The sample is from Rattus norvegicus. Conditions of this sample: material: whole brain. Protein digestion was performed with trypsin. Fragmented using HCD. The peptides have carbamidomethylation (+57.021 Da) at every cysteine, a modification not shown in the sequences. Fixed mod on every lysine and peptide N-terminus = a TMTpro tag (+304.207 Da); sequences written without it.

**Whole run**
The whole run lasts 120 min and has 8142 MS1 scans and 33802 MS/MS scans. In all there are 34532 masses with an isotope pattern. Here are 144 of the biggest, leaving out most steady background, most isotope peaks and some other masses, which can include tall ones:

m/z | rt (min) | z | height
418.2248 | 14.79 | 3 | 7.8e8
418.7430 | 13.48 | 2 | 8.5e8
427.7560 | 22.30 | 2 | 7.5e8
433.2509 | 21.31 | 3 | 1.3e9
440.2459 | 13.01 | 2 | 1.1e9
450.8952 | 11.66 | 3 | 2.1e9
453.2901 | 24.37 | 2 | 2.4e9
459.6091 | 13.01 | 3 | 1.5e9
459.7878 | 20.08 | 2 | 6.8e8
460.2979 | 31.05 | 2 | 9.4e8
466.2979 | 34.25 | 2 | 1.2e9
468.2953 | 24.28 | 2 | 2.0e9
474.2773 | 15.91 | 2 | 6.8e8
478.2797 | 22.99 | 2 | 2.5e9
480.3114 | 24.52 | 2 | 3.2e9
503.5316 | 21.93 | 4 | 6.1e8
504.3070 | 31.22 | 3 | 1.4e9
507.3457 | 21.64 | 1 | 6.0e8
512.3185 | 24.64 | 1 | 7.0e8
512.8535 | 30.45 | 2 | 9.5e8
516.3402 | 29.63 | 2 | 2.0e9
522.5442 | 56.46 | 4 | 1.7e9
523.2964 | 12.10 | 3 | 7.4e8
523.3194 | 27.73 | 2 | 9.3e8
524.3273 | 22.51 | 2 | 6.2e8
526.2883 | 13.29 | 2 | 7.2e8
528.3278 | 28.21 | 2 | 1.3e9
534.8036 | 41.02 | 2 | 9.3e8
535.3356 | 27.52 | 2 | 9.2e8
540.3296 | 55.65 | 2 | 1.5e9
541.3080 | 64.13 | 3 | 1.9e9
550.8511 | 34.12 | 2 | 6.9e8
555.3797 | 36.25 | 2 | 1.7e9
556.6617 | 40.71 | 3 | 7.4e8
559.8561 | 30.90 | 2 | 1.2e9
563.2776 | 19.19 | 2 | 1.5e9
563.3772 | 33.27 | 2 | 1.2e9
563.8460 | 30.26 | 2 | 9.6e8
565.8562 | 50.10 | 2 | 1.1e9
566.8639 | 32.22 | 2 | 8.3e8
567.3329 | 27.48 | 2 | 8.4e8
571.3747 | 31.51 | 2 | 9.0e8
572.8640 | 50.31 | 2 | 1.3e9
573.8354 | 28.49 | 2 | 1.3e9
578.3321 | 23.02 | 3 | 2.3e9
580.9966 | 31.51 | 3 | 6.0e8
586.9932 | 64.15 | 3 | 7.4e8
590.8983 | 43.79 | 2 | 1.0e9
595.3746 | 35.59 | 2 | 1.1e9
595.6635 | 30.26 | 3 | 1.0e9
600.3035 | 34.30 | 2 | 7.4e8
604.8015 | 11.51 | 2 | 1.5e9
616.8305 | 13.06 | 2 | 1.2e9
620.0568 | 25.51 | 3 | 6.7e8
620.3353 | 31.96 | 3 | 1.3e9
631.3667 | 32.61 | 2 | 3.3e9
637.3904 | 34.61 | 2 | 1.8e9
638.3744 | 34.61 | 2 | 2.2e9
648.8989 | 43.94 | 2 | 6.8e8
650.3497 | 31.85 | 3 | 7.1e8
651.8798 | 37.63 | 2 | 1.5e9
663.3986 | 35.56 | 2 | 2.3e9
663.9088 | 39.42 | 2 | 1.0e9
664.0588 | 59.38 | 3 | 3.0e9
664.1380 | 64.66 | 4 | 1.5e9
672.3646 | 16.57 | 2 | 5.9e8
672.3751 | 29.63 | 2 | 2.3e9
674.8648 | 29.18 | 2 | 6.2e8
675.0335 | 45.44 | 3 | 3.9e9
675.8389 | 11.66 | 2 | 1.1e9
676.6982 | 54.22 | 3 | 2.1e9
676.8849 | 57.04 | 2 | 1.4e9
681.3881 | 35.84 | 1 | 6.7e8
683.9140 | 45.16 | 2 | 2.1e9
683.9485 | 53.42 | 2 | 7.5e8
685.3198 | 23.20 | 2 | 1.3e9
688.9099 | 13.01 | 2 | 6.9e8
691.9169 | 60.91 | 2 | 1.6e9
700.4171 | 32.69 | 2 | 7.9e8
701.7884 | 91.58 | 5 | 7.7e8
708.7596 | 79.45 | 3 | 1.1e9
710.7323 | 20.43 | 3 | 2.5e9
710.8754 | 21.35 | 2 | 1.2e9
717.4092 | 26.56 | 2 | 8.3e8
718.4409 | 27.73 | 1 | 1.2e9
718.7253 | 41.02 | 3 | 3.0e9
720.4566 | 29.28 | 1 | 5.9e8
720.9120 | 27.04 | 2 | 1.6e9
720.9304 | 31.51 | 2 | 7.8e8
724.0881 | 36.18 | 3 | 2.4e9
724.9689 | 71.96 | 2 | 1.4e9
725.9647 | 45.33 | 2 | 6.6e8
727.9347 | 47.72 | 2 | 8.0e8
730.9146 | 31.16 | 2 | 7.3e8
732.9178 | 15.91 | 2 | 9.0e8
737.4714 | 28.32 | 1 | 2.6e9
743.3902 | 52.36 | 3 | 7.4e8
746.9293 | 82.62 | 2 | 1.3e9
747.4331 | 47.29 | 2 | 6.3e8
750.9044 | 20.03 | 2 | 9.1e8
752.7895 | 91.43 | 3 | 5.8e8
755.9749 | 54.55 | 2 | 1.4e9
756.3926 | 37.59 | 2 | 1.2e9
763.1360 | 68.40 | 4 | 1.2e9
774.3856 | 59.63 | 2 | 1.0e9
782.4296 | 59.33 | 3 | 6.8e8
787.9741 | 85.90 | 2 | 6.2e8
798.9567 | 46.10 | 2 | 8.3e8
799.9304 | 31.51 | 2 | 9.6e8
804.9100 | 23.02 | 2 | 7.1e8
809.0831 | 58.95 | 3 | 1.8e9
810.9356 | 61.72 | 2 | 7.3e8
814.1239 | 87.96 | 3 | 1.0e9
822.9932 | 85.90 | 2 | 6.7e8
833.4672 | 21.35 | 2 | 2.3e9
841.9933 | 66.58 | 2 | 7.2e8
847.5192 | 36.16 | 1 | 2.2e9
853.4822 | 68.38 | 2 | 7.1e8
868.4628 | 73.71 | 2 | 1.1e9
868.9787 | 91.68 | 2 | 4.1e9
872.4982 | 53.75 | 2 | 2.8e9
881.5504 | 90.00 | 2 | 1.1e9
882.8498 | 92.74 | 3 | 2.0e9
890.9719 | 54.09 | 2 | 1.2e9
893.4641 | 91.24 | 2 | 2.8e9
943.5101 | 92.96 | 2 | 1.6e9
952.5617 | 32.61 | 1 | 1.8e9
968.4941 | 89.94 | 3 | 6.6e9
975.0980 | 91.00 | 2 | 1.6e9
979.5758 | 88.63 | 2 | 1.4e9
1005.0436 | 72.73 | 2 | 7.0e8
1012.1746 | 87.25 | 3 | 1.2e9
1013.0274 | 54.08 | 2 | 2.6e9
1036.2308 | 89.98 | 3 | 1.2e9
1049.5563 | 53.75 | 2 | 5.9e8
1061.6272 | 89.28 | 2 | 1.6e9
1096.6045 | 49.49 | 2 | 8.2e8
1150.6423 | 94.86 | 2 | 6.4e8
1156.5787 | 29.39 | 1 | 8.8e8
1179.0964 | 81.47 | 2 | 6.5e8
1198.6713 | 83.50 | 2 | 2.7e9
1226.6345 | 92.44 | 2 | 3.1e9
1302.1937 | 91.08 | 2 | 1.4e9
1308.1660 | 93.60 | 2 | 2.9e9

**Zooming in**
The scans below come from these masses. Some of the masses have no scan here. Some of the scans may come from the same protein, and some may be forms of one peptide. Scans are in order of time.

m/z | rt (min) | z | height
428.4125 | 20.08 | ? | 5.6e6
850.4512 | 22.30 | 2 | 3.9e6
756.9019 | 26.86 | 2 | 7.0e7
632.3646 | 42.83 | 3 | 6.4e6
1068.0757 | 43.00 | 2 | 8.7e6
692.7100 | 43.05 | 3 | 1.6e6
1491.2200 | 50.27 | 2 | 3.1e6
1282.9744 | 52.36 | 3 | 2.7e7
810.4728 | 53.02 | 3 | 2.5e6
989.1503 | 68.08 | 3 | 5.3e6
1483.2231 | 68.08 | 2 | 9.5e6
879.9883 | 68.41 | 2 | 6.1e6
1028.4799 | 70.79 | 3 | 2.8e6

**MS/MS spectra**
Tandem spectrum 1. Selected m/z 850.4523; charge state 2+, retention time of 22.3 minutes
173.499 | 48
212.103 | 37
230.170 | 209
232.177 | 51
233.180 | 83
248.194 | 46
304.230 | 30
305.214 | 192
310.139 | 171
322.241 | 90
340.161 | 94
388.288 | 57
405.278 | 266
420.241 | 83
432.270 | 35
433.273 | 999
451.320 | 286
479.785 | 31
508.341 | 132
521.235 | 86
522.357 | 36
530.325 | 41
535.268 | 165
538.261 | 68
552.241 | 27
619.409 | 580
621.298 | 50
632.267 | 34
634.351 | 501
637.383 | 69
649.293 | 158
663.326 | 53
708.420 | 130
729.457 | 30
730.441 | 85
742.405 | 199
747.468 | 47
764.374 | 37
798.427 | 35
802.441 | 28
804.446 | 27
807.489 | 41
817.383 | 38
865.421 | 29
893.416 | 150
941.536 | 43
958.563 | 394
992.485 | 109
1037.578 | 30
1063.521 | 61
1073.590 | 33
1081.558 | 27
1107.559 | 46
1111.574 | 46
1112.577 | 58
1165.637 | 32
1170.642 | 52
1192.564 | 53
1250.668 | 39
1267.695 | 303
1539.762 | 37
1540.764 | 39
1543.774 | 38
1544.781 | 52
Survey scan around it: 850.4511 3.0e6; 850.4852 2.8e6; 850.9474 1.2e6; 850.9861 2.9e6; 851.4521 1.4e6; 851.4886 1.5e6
Potential peptides:
1. DDQTEVAEGK - 99%
Annotated peaks: 305.214 -> intact tag, 420.241 -> b1, 451.320 -> y1, 508.341 -> y2, 535.268 -> b2, 637.383 -> y3, 663.326 -> b3, 708.420 -> y4, 764.374 -> b4, 807.489 -> y5, 865.421 -> a5, 893.416 -> b5, 992.485 -> b6, 1037.578 -> y7, 1063.521 -> b7, 1165.637 -> y8, 1192.564 -> b8

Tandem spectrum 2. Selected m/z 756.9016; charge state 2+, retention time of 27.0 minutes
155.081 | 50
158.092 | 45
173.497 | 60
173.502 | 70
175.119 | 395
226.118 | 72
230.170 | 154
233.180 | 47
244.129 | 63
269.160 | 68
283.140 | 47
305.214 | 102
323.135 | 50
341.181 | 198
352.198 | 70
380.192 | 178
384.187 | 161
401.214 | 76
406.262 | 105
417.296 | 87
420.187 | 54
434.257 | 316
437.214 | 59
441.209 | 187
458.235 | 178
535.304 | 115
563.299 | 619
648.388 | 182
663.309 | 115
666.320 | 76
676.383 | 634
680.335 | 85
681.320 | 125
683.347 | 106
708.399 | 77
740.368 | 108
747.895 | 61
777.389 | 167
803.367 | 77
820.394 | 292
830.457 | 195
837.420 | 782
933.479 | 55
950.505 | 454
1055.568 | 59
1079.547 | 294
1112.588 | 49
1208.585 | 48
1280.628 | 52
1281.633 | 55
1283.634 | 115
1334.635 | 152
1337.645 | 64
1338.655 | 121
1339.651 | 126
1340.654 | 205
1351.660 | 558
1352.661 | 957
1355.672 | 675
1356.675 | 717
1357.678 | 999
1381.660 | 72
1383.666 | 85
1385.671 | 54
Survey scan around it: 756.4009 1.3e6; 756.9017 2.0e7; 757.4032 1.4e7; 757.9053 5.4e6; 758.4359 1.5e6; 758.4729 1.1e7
Potential peptides:
1. EELPGPQGPER - 99%
Annotated peaks: 155.081 -> int(PG), 158.092 -> y1-NH3, 175.119 -> y1, 226.118 -> int(PQ), 283.140 -> int(GPQ), 305.214 -> intact tag, 380.192 -> int(PGPQ), 384.187 -> y3-NH3, 401.214 -> y3, 406.262 -> a1, 434.257 -> b1, 437.214 -> int(PGPQG), 441.209 -> y4-NH3, 458.235 -> y4, 535.304 -> a2, 563.299 -> b2, 648.388 -> a3, 666.320 -> y6-NH3, 676.383 -> b3, 683.347 -> y6, 740.368 -> y7, 747.895 -> precursor-H2O++, 820.394 -> y8-NH3, 830.457 -> b5, 837.420 -> y8, 933.479 -> y9-NH3, 950.505 -> y9, 1055.568 -> b7, 1079.547 -> y10, 1112.588 -> b8

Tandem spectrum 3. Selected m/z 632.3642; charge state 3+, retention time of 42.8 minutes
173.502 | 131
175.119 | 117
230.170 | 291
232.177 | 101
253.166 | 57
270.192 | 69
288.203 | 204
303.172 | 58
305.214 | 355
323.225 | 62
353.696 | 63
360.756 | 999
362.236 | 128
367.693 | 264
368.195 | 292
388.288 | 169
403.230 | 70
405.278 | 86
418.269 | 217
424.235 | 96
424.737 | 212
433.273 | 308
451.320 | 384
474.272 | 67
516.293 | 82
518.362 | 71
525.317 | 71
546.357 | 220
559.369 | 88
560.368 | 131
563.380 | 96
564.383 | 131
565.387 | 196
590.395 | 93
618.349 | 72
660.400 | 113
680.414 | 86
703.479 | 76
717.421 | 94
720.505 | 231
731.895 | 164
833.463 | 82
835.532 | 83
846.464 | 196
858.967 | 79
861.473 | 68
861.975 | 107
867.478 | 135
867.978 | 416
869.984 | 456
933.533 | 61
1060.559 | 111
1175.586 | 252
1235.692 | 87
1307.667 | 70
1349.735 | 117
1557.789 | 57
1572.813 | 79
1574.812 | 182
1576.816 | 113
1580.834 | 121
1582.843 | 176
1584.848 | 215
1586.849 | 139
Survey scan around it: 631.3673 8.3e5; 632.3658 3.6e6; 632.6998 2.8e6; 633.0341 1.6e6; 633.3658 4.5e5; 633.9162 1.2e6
Potential peptides:
1. GAINGEVDDLRK - 99%
Annotated peaks: 305.214 -> intact tag, 360.756 -> y3++, 362.236 -> b1, 405.278 -> a2, 418.269 -> y4++, 433.273 -> b2, 451.320 -> y1, 518.362 -> a3, 525.317 -> y6++, 546.357 -> b3, 590.395 -> y2-NH3, 618.349 -> y8++, 660.400 -> b4, 703.479 -> y3-NH3, 717.421 -> b5, 720.505 -> y3, 835.532 -> y4, 846.464 -> b6, 933.533 -> y5-NH3, 1060.559 -> b8, 1175.586 -> b9, 1235.692 -> y8, 1349.735 -> y9

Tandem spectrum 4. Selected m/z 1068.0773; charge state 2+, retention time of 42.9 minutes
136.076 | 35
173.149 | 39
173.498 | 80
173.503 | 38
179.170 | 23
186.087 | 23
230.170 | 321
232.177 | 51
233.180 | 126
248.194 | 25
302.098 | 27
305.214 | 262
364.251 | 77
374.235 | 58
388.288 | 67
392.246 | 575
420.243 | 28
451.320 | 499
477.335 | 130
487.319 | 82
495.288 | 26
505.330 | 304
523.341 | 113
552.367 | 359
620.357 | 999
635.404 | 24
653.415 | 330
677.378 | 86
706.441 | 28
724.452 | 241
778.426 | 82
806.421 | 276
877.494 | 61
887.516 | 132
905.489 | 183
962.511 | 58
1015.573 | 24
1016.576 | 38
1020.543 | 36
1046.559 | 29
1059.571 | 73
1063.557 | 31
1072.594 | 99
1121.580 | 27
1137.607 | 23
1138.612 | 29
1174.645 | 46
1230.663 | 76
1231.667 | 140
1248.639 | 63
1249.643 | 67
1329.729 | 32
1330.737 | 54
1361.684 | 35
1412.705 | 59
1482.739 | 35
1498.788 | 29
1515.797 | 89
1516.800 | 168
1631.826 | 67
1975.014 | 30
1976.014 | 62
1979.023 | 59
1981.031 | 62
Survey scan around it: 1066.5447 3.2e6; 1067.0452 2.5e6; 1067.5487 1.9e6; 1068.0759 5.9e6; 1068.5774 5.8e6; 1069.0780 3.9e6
Potential peptides:
1. SLDGEVGTGQYATTK - 99%
Annotated peaks: 136.076 -> imm Y, 186.087 -> int(GQ), 302.098 -> int(DGE), 305.214 -> intact tag, 364.251 -> a1, 392.246 -> b1, 451.320 -> y1, 477.335 -> a2, 487.319 -> b2-H2O, 505.330 -> b2, 552.367 -> y2, 620.357 -> b3, 635.404 -> y3-H2O, 653.415 -> y3, 677.378 -> b4, 706.441 -> y4-H2O, 724.452 -> y4, 778.426 -> a5, 806.421 -> b5, 877.494 -> a6, 887.516 -> y5, 905.489 -> b6, 962.511 -> b7, 1015.573 -> y6, 1059.571 -> precursor-NH3++, 1063.557 -> b8, 1072.594 -> y7, 1230.663 -> y9, 1248.639 -> b10, 1249.643 -> b10 isotope, 1329.729 -> y10, 1482.739 -> b12, 1515.797 -> y12

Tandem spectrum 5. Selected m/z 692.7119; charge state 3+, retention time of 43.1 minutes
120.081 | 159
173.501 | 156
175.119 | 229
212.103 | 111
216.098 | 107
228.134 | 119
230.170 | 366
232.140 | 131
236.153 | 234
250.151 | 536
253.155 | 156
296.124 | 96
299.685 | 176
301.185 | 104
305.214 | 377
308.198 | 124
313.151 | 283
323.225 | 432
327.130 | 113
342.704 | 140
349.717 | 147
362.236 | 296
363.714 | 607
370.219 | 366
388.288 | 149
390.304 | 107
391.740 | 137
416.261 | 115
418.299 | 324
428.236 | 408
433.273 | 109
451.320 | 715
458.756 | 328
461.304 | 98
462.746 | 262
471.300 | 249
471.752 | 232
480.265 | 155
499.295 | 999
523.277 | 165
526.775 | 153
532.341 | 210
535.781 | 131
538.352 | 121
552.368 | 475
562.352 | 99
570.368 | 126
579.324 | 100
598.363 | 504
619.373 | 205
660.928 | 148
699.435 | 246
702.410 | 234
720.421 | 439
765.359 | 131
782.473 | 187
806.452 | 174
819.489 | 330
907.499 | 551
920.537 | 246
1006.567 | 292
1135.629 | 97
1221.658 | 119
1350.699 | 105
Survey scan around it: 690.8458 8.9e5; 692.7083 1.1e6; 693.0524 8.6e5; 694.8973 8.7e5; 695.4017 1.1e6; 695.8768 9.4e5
Potential peptides:
1. GHVQESQVTINYAIGR - 99%
Annotated peaks: 175.119 -> y1, 216.098 -> int(SQ), 228.134 -> int(VQ), 232.140 -> y2, 250.151 -> b2++, 299.685 -> b3++, 305.214 -> intact tag, 362.236 -> b1, 363.714 -> b4++, 416.261 -> y4, 428.236 -> b5++, 462.746 -> b6-H2O++, 471.300 -> a2, 471.752 -> b6++, 499.295 -> b2, 526.775 -> b7-H2O++, 535.781 -> b7++, 570.368 -> a3, 579.324 -> y5, 598.363 -> b3, 806.452 -> y7, 907.499 -> y8, 1006.567 -> y9, 1221.658 -> y11, 1350.699 -> y12

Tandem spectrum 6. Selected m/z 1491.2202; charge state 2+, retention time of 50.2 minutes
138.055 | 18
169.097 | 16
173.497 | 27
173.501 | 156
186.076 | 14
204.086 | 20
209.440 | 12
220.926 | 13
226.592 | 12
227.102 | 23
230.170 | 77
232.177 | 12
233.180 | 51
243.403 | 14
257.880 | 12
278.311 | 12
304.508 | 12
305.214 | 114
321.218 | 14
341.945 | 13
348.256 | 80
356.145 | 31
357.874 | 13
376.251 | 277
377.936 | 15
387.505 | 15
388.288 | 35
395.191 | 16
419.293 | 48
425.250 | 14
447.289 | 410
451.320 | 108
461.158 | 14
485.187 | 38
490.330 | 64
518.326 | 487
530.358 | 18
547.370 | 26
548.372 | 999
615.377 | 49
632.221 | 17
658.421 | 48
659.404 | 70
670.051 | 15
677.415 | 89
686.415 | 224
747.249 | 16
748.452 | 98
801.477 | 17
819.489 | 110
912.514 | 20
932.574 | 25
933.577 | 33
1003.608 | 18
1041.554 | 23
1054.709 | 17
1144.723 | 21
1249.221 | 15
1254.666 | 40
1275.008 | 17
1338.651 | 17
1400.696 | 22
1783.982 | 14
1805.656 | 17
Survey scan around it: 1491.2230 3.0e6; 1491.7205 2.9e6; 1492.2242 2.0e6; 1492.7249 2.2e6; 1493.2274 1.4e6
Potential peptides:
1. AAAPAPEEEM[Oxidation]DECEQALAAEPK - 99%
Annotated peaks: 169.097 -> int(AP), 227.102 -> int(PE), 305.214 -> intact tag, 348.256 -> a1, 356.145 -> int(PEE), 376.251 -> b1, 395.191 -> int(PAPE), 419.293 -> a2, 447.289 -> b2, 451.320 -> y1, 485.187 -> int(PEEE), 490.330 -> a3, 518.326 -> b3, 530.358 -> y2-H2O, 548.372 -> y2, 615.377 -> b4, 632.221 -> int(PEEEM[Oxidation]), 658.421 -> a5, 659.404 -> y3-H2O, 677.415 -> y3, 686.415 -> b5, 747.249 -> int(PEEEM[Oxidation]D), 748.452 -> y4, 801.477 -> y5-H2O, 819.489 -> y5, 912.514 -> b7, 932.574 -> y6, 1003.608 -> y7, 1041.554 -> b8

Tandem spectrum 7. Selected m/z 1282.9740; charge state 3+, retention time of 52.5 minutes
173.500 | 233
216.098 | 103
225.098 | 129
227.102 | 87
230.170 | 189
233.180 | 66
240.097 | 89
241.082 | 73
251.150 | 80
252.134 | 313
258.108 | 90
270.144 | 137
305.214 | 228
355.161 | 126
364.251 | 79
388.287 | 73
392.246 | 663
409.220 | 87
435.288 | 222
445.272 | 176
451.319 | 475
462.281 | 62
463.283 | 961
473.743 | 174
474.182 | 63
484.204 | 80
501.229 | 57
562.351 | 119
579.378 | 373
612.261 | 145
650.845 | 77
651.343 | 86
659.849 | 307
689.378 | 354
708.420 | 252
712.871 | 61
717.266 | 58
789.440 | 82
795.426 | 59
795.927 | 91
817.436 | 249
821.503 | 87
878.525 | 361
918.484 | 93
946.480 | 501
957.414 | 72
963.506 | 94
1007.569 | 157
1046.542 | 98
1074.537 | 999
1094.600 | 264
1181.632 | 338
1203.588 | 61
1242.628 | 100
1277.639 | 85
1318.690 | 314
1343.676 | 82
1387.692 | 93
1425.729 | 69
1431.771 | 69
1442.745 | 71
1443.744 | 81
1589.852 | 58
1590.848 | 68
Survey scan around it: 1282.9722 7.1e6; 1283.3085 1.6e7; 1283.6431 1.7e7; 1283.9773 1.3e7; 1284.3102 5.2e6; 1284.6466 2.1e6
Potential peptides:
1. SAPEQEQPATVSQEEDQVSAIHSSEGLEQK - 99%
Annotated peaks: 216.098 -> int(SQ), 225.098 -> int(HS), 227.102 -> int(PE), 240.097 -> int(EQ-H2O), 251.150 -> int(IH), 252.134 -> int(PAT-H2O), 258.108 -> int(EQ), 270.144 -> int(PAT), 305.214 -> intact tag, 355.161 -> int(PEQ), 364.251 -> a1, 392.246 -> b1, 409.220 -> int(SAIH), 435.288 -> a2, 445.272 -> b2-H2O, 451.319 -> y1, 463.283 -> b2, 474.182 -> int(SQEE), 484.204 -> int(PEQE), 562.351 -> y2-NH3, 579.378 -> y2, 612.261 -> int(PEQEQ), 650.845 -> y9-H2O++, 651.343 -> y9-H2O++ isotope, 659.849 -> y9++, 689.378 -> b4, 708.420 -> y3, 789.440 -> a5, 795.426 -> y12++, 795.927 -> y12++ isotope, 817.436 -> b5, 821.503 -> y4, 878.525 -> y5, 918.484 -> a6, 946.480 -> b6, 1007.569 -> y6, 1046.542 -> a7, 1074.537 -> b7, 1094.600 -> y7, 1181.632 -> y8, 1242.628 -> b9, 1318.690 -> y9, 1343.676 -> b10, 1425.729 -> b11-NH3, 1431.771 -> y10, 1442.745 -> b11, 1443.744 -> b11 isotope, 1589.852 -> y12, 1590.848 -> y12 isotope

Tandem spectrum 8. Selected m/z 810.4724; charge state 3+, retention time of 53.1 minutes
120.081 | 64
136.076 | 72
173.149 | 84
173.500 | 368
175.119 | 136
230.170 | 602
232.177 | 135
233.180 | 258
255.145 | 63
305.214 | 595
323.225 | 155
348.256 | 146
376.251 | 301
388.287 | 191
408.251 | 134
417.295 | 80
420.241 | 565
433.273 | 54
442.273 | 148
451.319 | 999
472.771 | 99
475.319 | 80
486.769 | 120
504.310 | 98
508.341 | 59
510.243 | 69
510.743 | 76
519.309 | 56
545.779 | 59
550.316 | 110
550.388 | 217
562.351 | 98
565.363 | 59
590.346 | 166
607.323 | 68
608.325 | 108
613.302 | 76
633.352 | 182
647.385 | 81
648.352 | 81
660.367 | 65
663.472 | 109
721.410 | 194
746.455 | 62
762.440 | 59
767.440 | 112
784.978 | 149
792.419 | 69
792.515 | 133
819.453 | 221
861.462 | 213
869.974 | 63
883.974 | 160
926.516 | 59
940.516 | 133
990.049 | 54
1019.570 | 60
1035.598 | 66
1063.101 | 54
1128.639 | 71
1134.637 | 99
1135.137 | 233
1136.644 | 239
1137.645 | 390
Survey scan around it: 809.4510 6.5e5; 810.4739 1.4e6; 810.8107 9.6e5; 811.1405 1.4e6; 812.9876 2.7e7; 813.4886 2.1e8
Potential peptides:
1. AQELDKTQDELVK - 99%
Annotated peaks: 305.214 -> intact tag, 348.256 -> a1, 376.251 -> b1, 451.319 -> y1, 504.310 -> b2, 550.388 -> y2, 633.352 -> b3, 647.385 -> b6++, 663.472 -> y3, 784.978 -> y8++, 792.515 -> y4, 819.453 -> b9++, 861.462 -> b5, 883.974 -> b10++, 940.516 -> b11++, 990.049 -> b12++, 1035.598 -> y6, 1136.644 -> y7

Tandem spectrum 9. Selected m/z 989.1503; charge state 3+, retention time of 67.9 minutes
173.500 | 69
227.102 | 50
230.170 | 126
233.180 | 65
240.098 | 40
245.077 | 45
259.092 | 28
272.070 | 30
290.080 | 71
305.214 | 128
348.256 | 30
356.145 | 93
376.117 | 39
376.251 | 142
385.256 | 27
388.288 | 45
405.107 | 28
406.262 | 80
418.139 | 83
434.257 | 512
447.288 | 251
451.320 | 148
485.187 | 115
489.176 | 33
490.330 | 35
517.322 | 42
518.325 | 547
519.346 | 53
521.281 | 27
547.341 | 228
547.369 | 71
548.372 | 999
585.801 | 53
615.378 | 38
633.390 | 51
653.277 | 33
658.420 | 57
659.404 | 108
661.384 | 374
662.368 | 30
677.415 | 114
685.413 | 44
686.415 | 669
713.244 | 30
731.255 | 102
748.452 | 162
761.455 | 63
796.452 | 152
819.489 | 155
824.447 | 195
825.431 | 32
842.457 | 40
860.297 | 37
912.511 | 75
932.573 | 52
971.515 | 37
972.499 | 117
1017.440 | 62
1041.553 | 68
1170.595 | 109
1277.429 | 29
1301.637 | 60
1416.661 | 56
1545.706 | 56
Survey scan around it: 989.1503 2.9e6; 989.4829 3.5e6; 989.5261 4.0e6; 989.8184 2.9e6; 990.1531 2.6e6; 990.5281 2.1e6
Against scan 6, this peptide measures about 16.00 Da lighter. Shared peaks include scan 6's b7, b8, y1, y2, y3, y4, y5 and y6.
Potential peptides:
1. AAAPAPEEEMDECEQALAAEPK - 99%
Annotated peaks: 227.102 -> int(PE), 245.077 -> int(DE), 259.092 -> int(EE), 272.070 -> int(EC-H2O), 290.080 -> int(EC), 305.214 -> intact tag, 348.256 -> a1, 356.145 -> int(PEE), 376.117 -> int(EMD), 376.251 -> b1, 405.107 -> int(DEC), 418.139 -> int(CEQ), 447.288 -> b2, 451.320 -> y1, 485.187 -> int(PEEE), 489.176 -> int(CEQA), 490.330 -> a3, 518.325 -> b3, 548.372 -> y2, 615.378 -> b4, 653.277 -> int(PAPEEE), 658.420 -> a5, 659.404 -> y3-H2O, 677.415 -> y3, 686.415 -> b5, 731.255 -> int(PEEEMD), 748.452 -> y4, 819.489 -> y5, 912.511 -> b7, 932.573 -> y6, 1041.553 -> b8, 1170.595 -> b9, 1301.637 -> b10, 1416.661 -> b11, 1545.706 -> b12

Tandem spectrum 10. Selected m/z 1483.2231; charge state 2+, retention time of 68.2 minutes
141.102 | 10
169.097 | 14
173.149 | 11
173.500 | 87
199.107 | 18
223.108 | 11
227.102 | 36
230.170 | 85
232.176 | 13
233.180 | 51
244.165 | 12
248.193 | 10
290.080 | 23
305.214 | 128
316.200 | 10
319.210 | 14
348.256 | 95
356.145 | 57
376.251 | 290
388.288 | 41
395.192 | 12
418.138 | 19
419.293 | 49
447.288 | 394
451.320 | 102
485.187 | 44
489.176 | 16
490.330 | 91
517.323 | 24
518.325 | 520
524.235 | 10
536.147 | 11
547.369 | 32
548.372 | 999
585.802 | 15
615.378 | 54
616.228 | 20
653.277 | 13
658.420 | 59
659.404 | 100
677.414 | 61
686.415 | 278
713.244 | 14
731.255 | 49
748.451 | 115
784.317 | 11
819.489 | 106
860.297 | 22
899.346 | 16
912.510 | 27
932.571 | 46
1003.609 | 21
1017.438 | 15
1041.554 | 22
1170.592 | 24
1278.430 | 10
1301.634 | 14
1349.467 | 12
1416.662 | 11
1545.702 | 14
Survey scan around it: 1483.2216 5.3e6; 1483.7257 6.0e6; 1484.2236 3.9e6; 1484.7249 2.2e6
Same neutral mass as scan 9, in a different charge state and at about the same time. Recurring here: that scan's b11, b12, y1, y2, y3, y4, y5 and y6.
Potential peptides:
1. AAAPAPEEEMDECEQALAAEPK - 99%
Annotated peaks: 141.102 -> int(AP-CO), 169.097 -> int(AP), 199.107 -> int(PE-CO), 227.102 -> int(PE), 290.080 -> int(EC), 305.214 -> intact tag, 348.256 -> a1, 356.145 -> int(PEE), 376.251 -> b1, 395.192 -> int(PAPE), 418.138 -> int(CEQ), 419.293 -> a2, 447.288 -> b2, 451.320 -> y1, 485.187 -> int(PEEE), 489.176 -> int(CEQA), 490.330 -> a3, 518.325 -> b3, 524.235 -> int(PAPEE), 536.147 -> int(MDEC), 548.372 -> y2, 615.378 -> b4, 616.228 -> int(PEEEM), 653.277 -> int(PAPEEE), 658.420 -> a5, 659.404 -> y3-H2O, 677.414 -> y3, 686.415 -> b5, 731.255 -> int(PEEEMD), 748.451 -> y4, 819.489 -> y5, 912.510 -> b7, 932.571 -> y6, 1003.609 -> y7, 1041.554 -> b8, 1170.592 -> b9, 1301.634 -> b10, 1416.662 -> b11, 1545.702 -> b12

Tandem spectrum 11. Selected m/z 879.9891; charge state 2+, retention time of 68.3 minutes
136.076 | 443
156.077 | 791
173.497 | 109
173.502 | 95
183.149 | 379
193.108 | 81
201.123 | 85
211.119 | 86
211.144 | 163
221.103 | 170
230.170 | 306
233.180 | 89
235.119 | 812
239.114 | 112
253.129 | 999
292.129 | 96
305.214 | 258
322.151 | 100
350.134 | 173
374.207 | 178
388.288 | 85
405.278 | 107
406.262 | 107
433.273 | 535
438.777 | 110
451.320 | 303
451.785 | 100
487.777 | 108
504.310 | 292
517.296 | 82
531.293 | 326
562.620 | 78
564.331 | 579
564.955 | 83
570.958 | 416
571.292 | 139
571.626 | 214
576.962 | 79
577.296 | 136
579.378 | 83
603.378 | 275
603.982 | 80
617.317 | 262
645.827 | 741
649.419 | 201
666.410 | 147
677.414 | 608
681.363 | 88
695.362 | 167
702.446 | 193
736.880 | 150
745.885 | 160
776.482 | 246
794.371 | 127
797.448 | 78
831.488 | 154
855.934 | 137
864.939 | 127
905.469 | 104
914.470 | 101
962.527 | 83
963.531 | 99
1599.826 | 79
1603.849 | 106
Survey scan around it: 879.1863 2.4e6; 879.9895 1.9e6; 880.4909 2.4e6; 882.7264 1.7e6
Potential peptides:
1. QAVVEMMSQK - 99%
Annotated peaks: 305.214 -> intact tag, 405.278 -> a1, 433.273 -> b1, 451.320 -> y1, 504.310 -> b2, 579.378 -> y2, 603.378 -> b3, 666.410 -> y3, 702.446 -> b4, 797.448 -> y4, 831.488 -> b5, 962.527 -> b6, 963.531 -> b6 isotope

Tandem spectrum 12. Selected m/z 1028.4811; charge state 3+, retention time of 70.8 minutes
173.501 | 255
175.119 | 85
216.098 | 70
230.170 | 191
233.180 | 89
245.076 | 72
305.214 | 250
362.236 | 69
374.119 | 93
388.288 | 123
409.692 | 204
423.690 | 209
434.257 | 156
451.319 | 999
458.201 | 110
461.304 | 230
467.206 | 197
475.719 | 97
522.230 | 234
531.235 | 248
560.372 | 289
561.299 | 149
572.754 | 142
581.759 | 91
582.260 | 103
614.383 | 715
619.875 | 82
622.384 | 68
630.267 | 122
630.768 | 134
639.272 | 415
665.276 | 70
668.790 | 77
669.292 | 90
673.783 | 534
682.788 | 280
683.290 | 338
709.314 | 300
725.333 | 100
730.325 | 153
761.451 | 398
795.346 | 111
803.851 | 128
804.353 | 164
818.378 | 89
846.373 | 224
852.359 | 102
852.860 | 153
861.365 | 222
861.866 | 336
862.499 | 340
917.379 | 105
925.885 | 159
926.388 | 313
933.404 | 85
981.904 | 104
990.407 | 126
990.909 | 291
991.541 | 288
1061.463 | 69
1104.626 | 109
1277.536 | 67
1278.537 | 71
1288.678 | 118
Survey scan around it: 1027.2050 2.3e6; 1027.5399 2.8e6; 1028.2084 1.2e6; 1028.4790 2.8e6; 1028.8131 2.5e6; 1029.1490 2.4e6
Potential peptides:
1. ECDHSQTDSLEDEEIETFYK - 99%
Annotated peaks: 216.098 -> int(SQ), 245.076 -> int(ED), 305.214 -> intact tag, 374.119 -> int(EDE), 423.690 -> b4++, 434.257 -> b1, 451.319 -> y1, 458.201 -> b5-H2O++, 467.206 -> b5++, 522.230 -> b6-H2O++, 531.235 -> b6++, 572.754 -> b7-H2O++, 581.759 -> b7++, 582.260 -> b7++ isotope, 614.383 -> y2, 630.267 -> b8-H2O++, 630.768 -> b8-H2O++ isotope, 639.272 -> b8++, 673.783 -> b9-H2O++, 682.788 -> b9++, 683.290 -> b9++ isotope, 709.314 -> b3, 730.325 -> b10-H2O++, 761.451 -> y3, 803.851 -> b11++, 804.353 -> b11++ isotope, 818.378 -> a4, 846.373 -> b4, 852.359 -> b12-H2O++, 852.860 -> b12-H2O++ isotope, 861.365 -> b12++, 861.866 -> b12++ isotope, 862.499 -> y4, 917.379 -> b13-NH3++, 925.885 -> b13++, 926.388 -> b13++ isotope, 933.404 -> b5, 990.407 -> b14++, 990.909 -> b14++ isotope, 991.541 -> y5, 1061.463 -> b6, 1104.626 -> y6, 1277.536 -> b8, 1278.537 -> b8 isotope

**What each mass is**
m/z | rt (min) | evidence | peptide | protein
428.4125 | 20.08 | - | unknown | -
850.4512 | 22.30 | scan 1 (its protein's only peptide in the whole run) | DDQTEVAEGK | Letm2 (rests on one peptide)
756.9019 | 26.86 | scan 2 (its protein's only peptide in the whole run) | EELPGPQGPER | Nudcd3 (rests on one peptide)
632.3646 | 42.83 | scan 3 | GAINGEVDDLRK | Emilin2
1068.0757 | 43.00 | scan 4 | SLDGEVGTGQYATTK | a variant or close relative of Epb41l3
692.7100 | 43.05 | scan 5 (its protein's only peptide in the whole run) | GHVQESQVTINYAIGR | Rpusd1 (rests on one peptide)
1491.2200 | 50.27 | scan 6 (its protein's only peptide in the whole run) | AAAPAPEEEM[Oxidation]DECEQALAAEPK | Eef1g (rests on one peptide)
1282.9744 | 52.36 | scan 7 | SAPEQEQPATVSQEEDQVSAIHSSEGLEQK | Epb41l3
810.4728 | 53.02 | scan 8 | AQELDKTQDELVK | Epb41l3
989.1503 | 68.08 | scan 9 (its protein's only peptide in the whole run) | AAAPAPEEEMDECEQALAAEPK | Eef1g (rests on one peptide)
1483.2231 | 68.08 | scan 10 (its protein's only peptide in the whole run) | AAAPAPEEEMDECEQALAAEPK | Eef1g (rests on one peptide)
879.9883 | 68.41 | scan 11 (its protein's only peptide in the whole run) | QAVVEMMSQK | Pfdn5 (rests on one peptide)
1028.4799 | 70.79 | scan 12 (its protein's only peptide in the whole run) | ECDHSQTDSLEDEEIETFYK | Plcd1 (rests on one peptide)

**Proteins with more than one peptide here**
- Scans 4, 7 and 8: 3 peptides of Erythrocyte membrane protein band 4.1-like 3 (Epb41l3, A6KF70) or of its close relatives.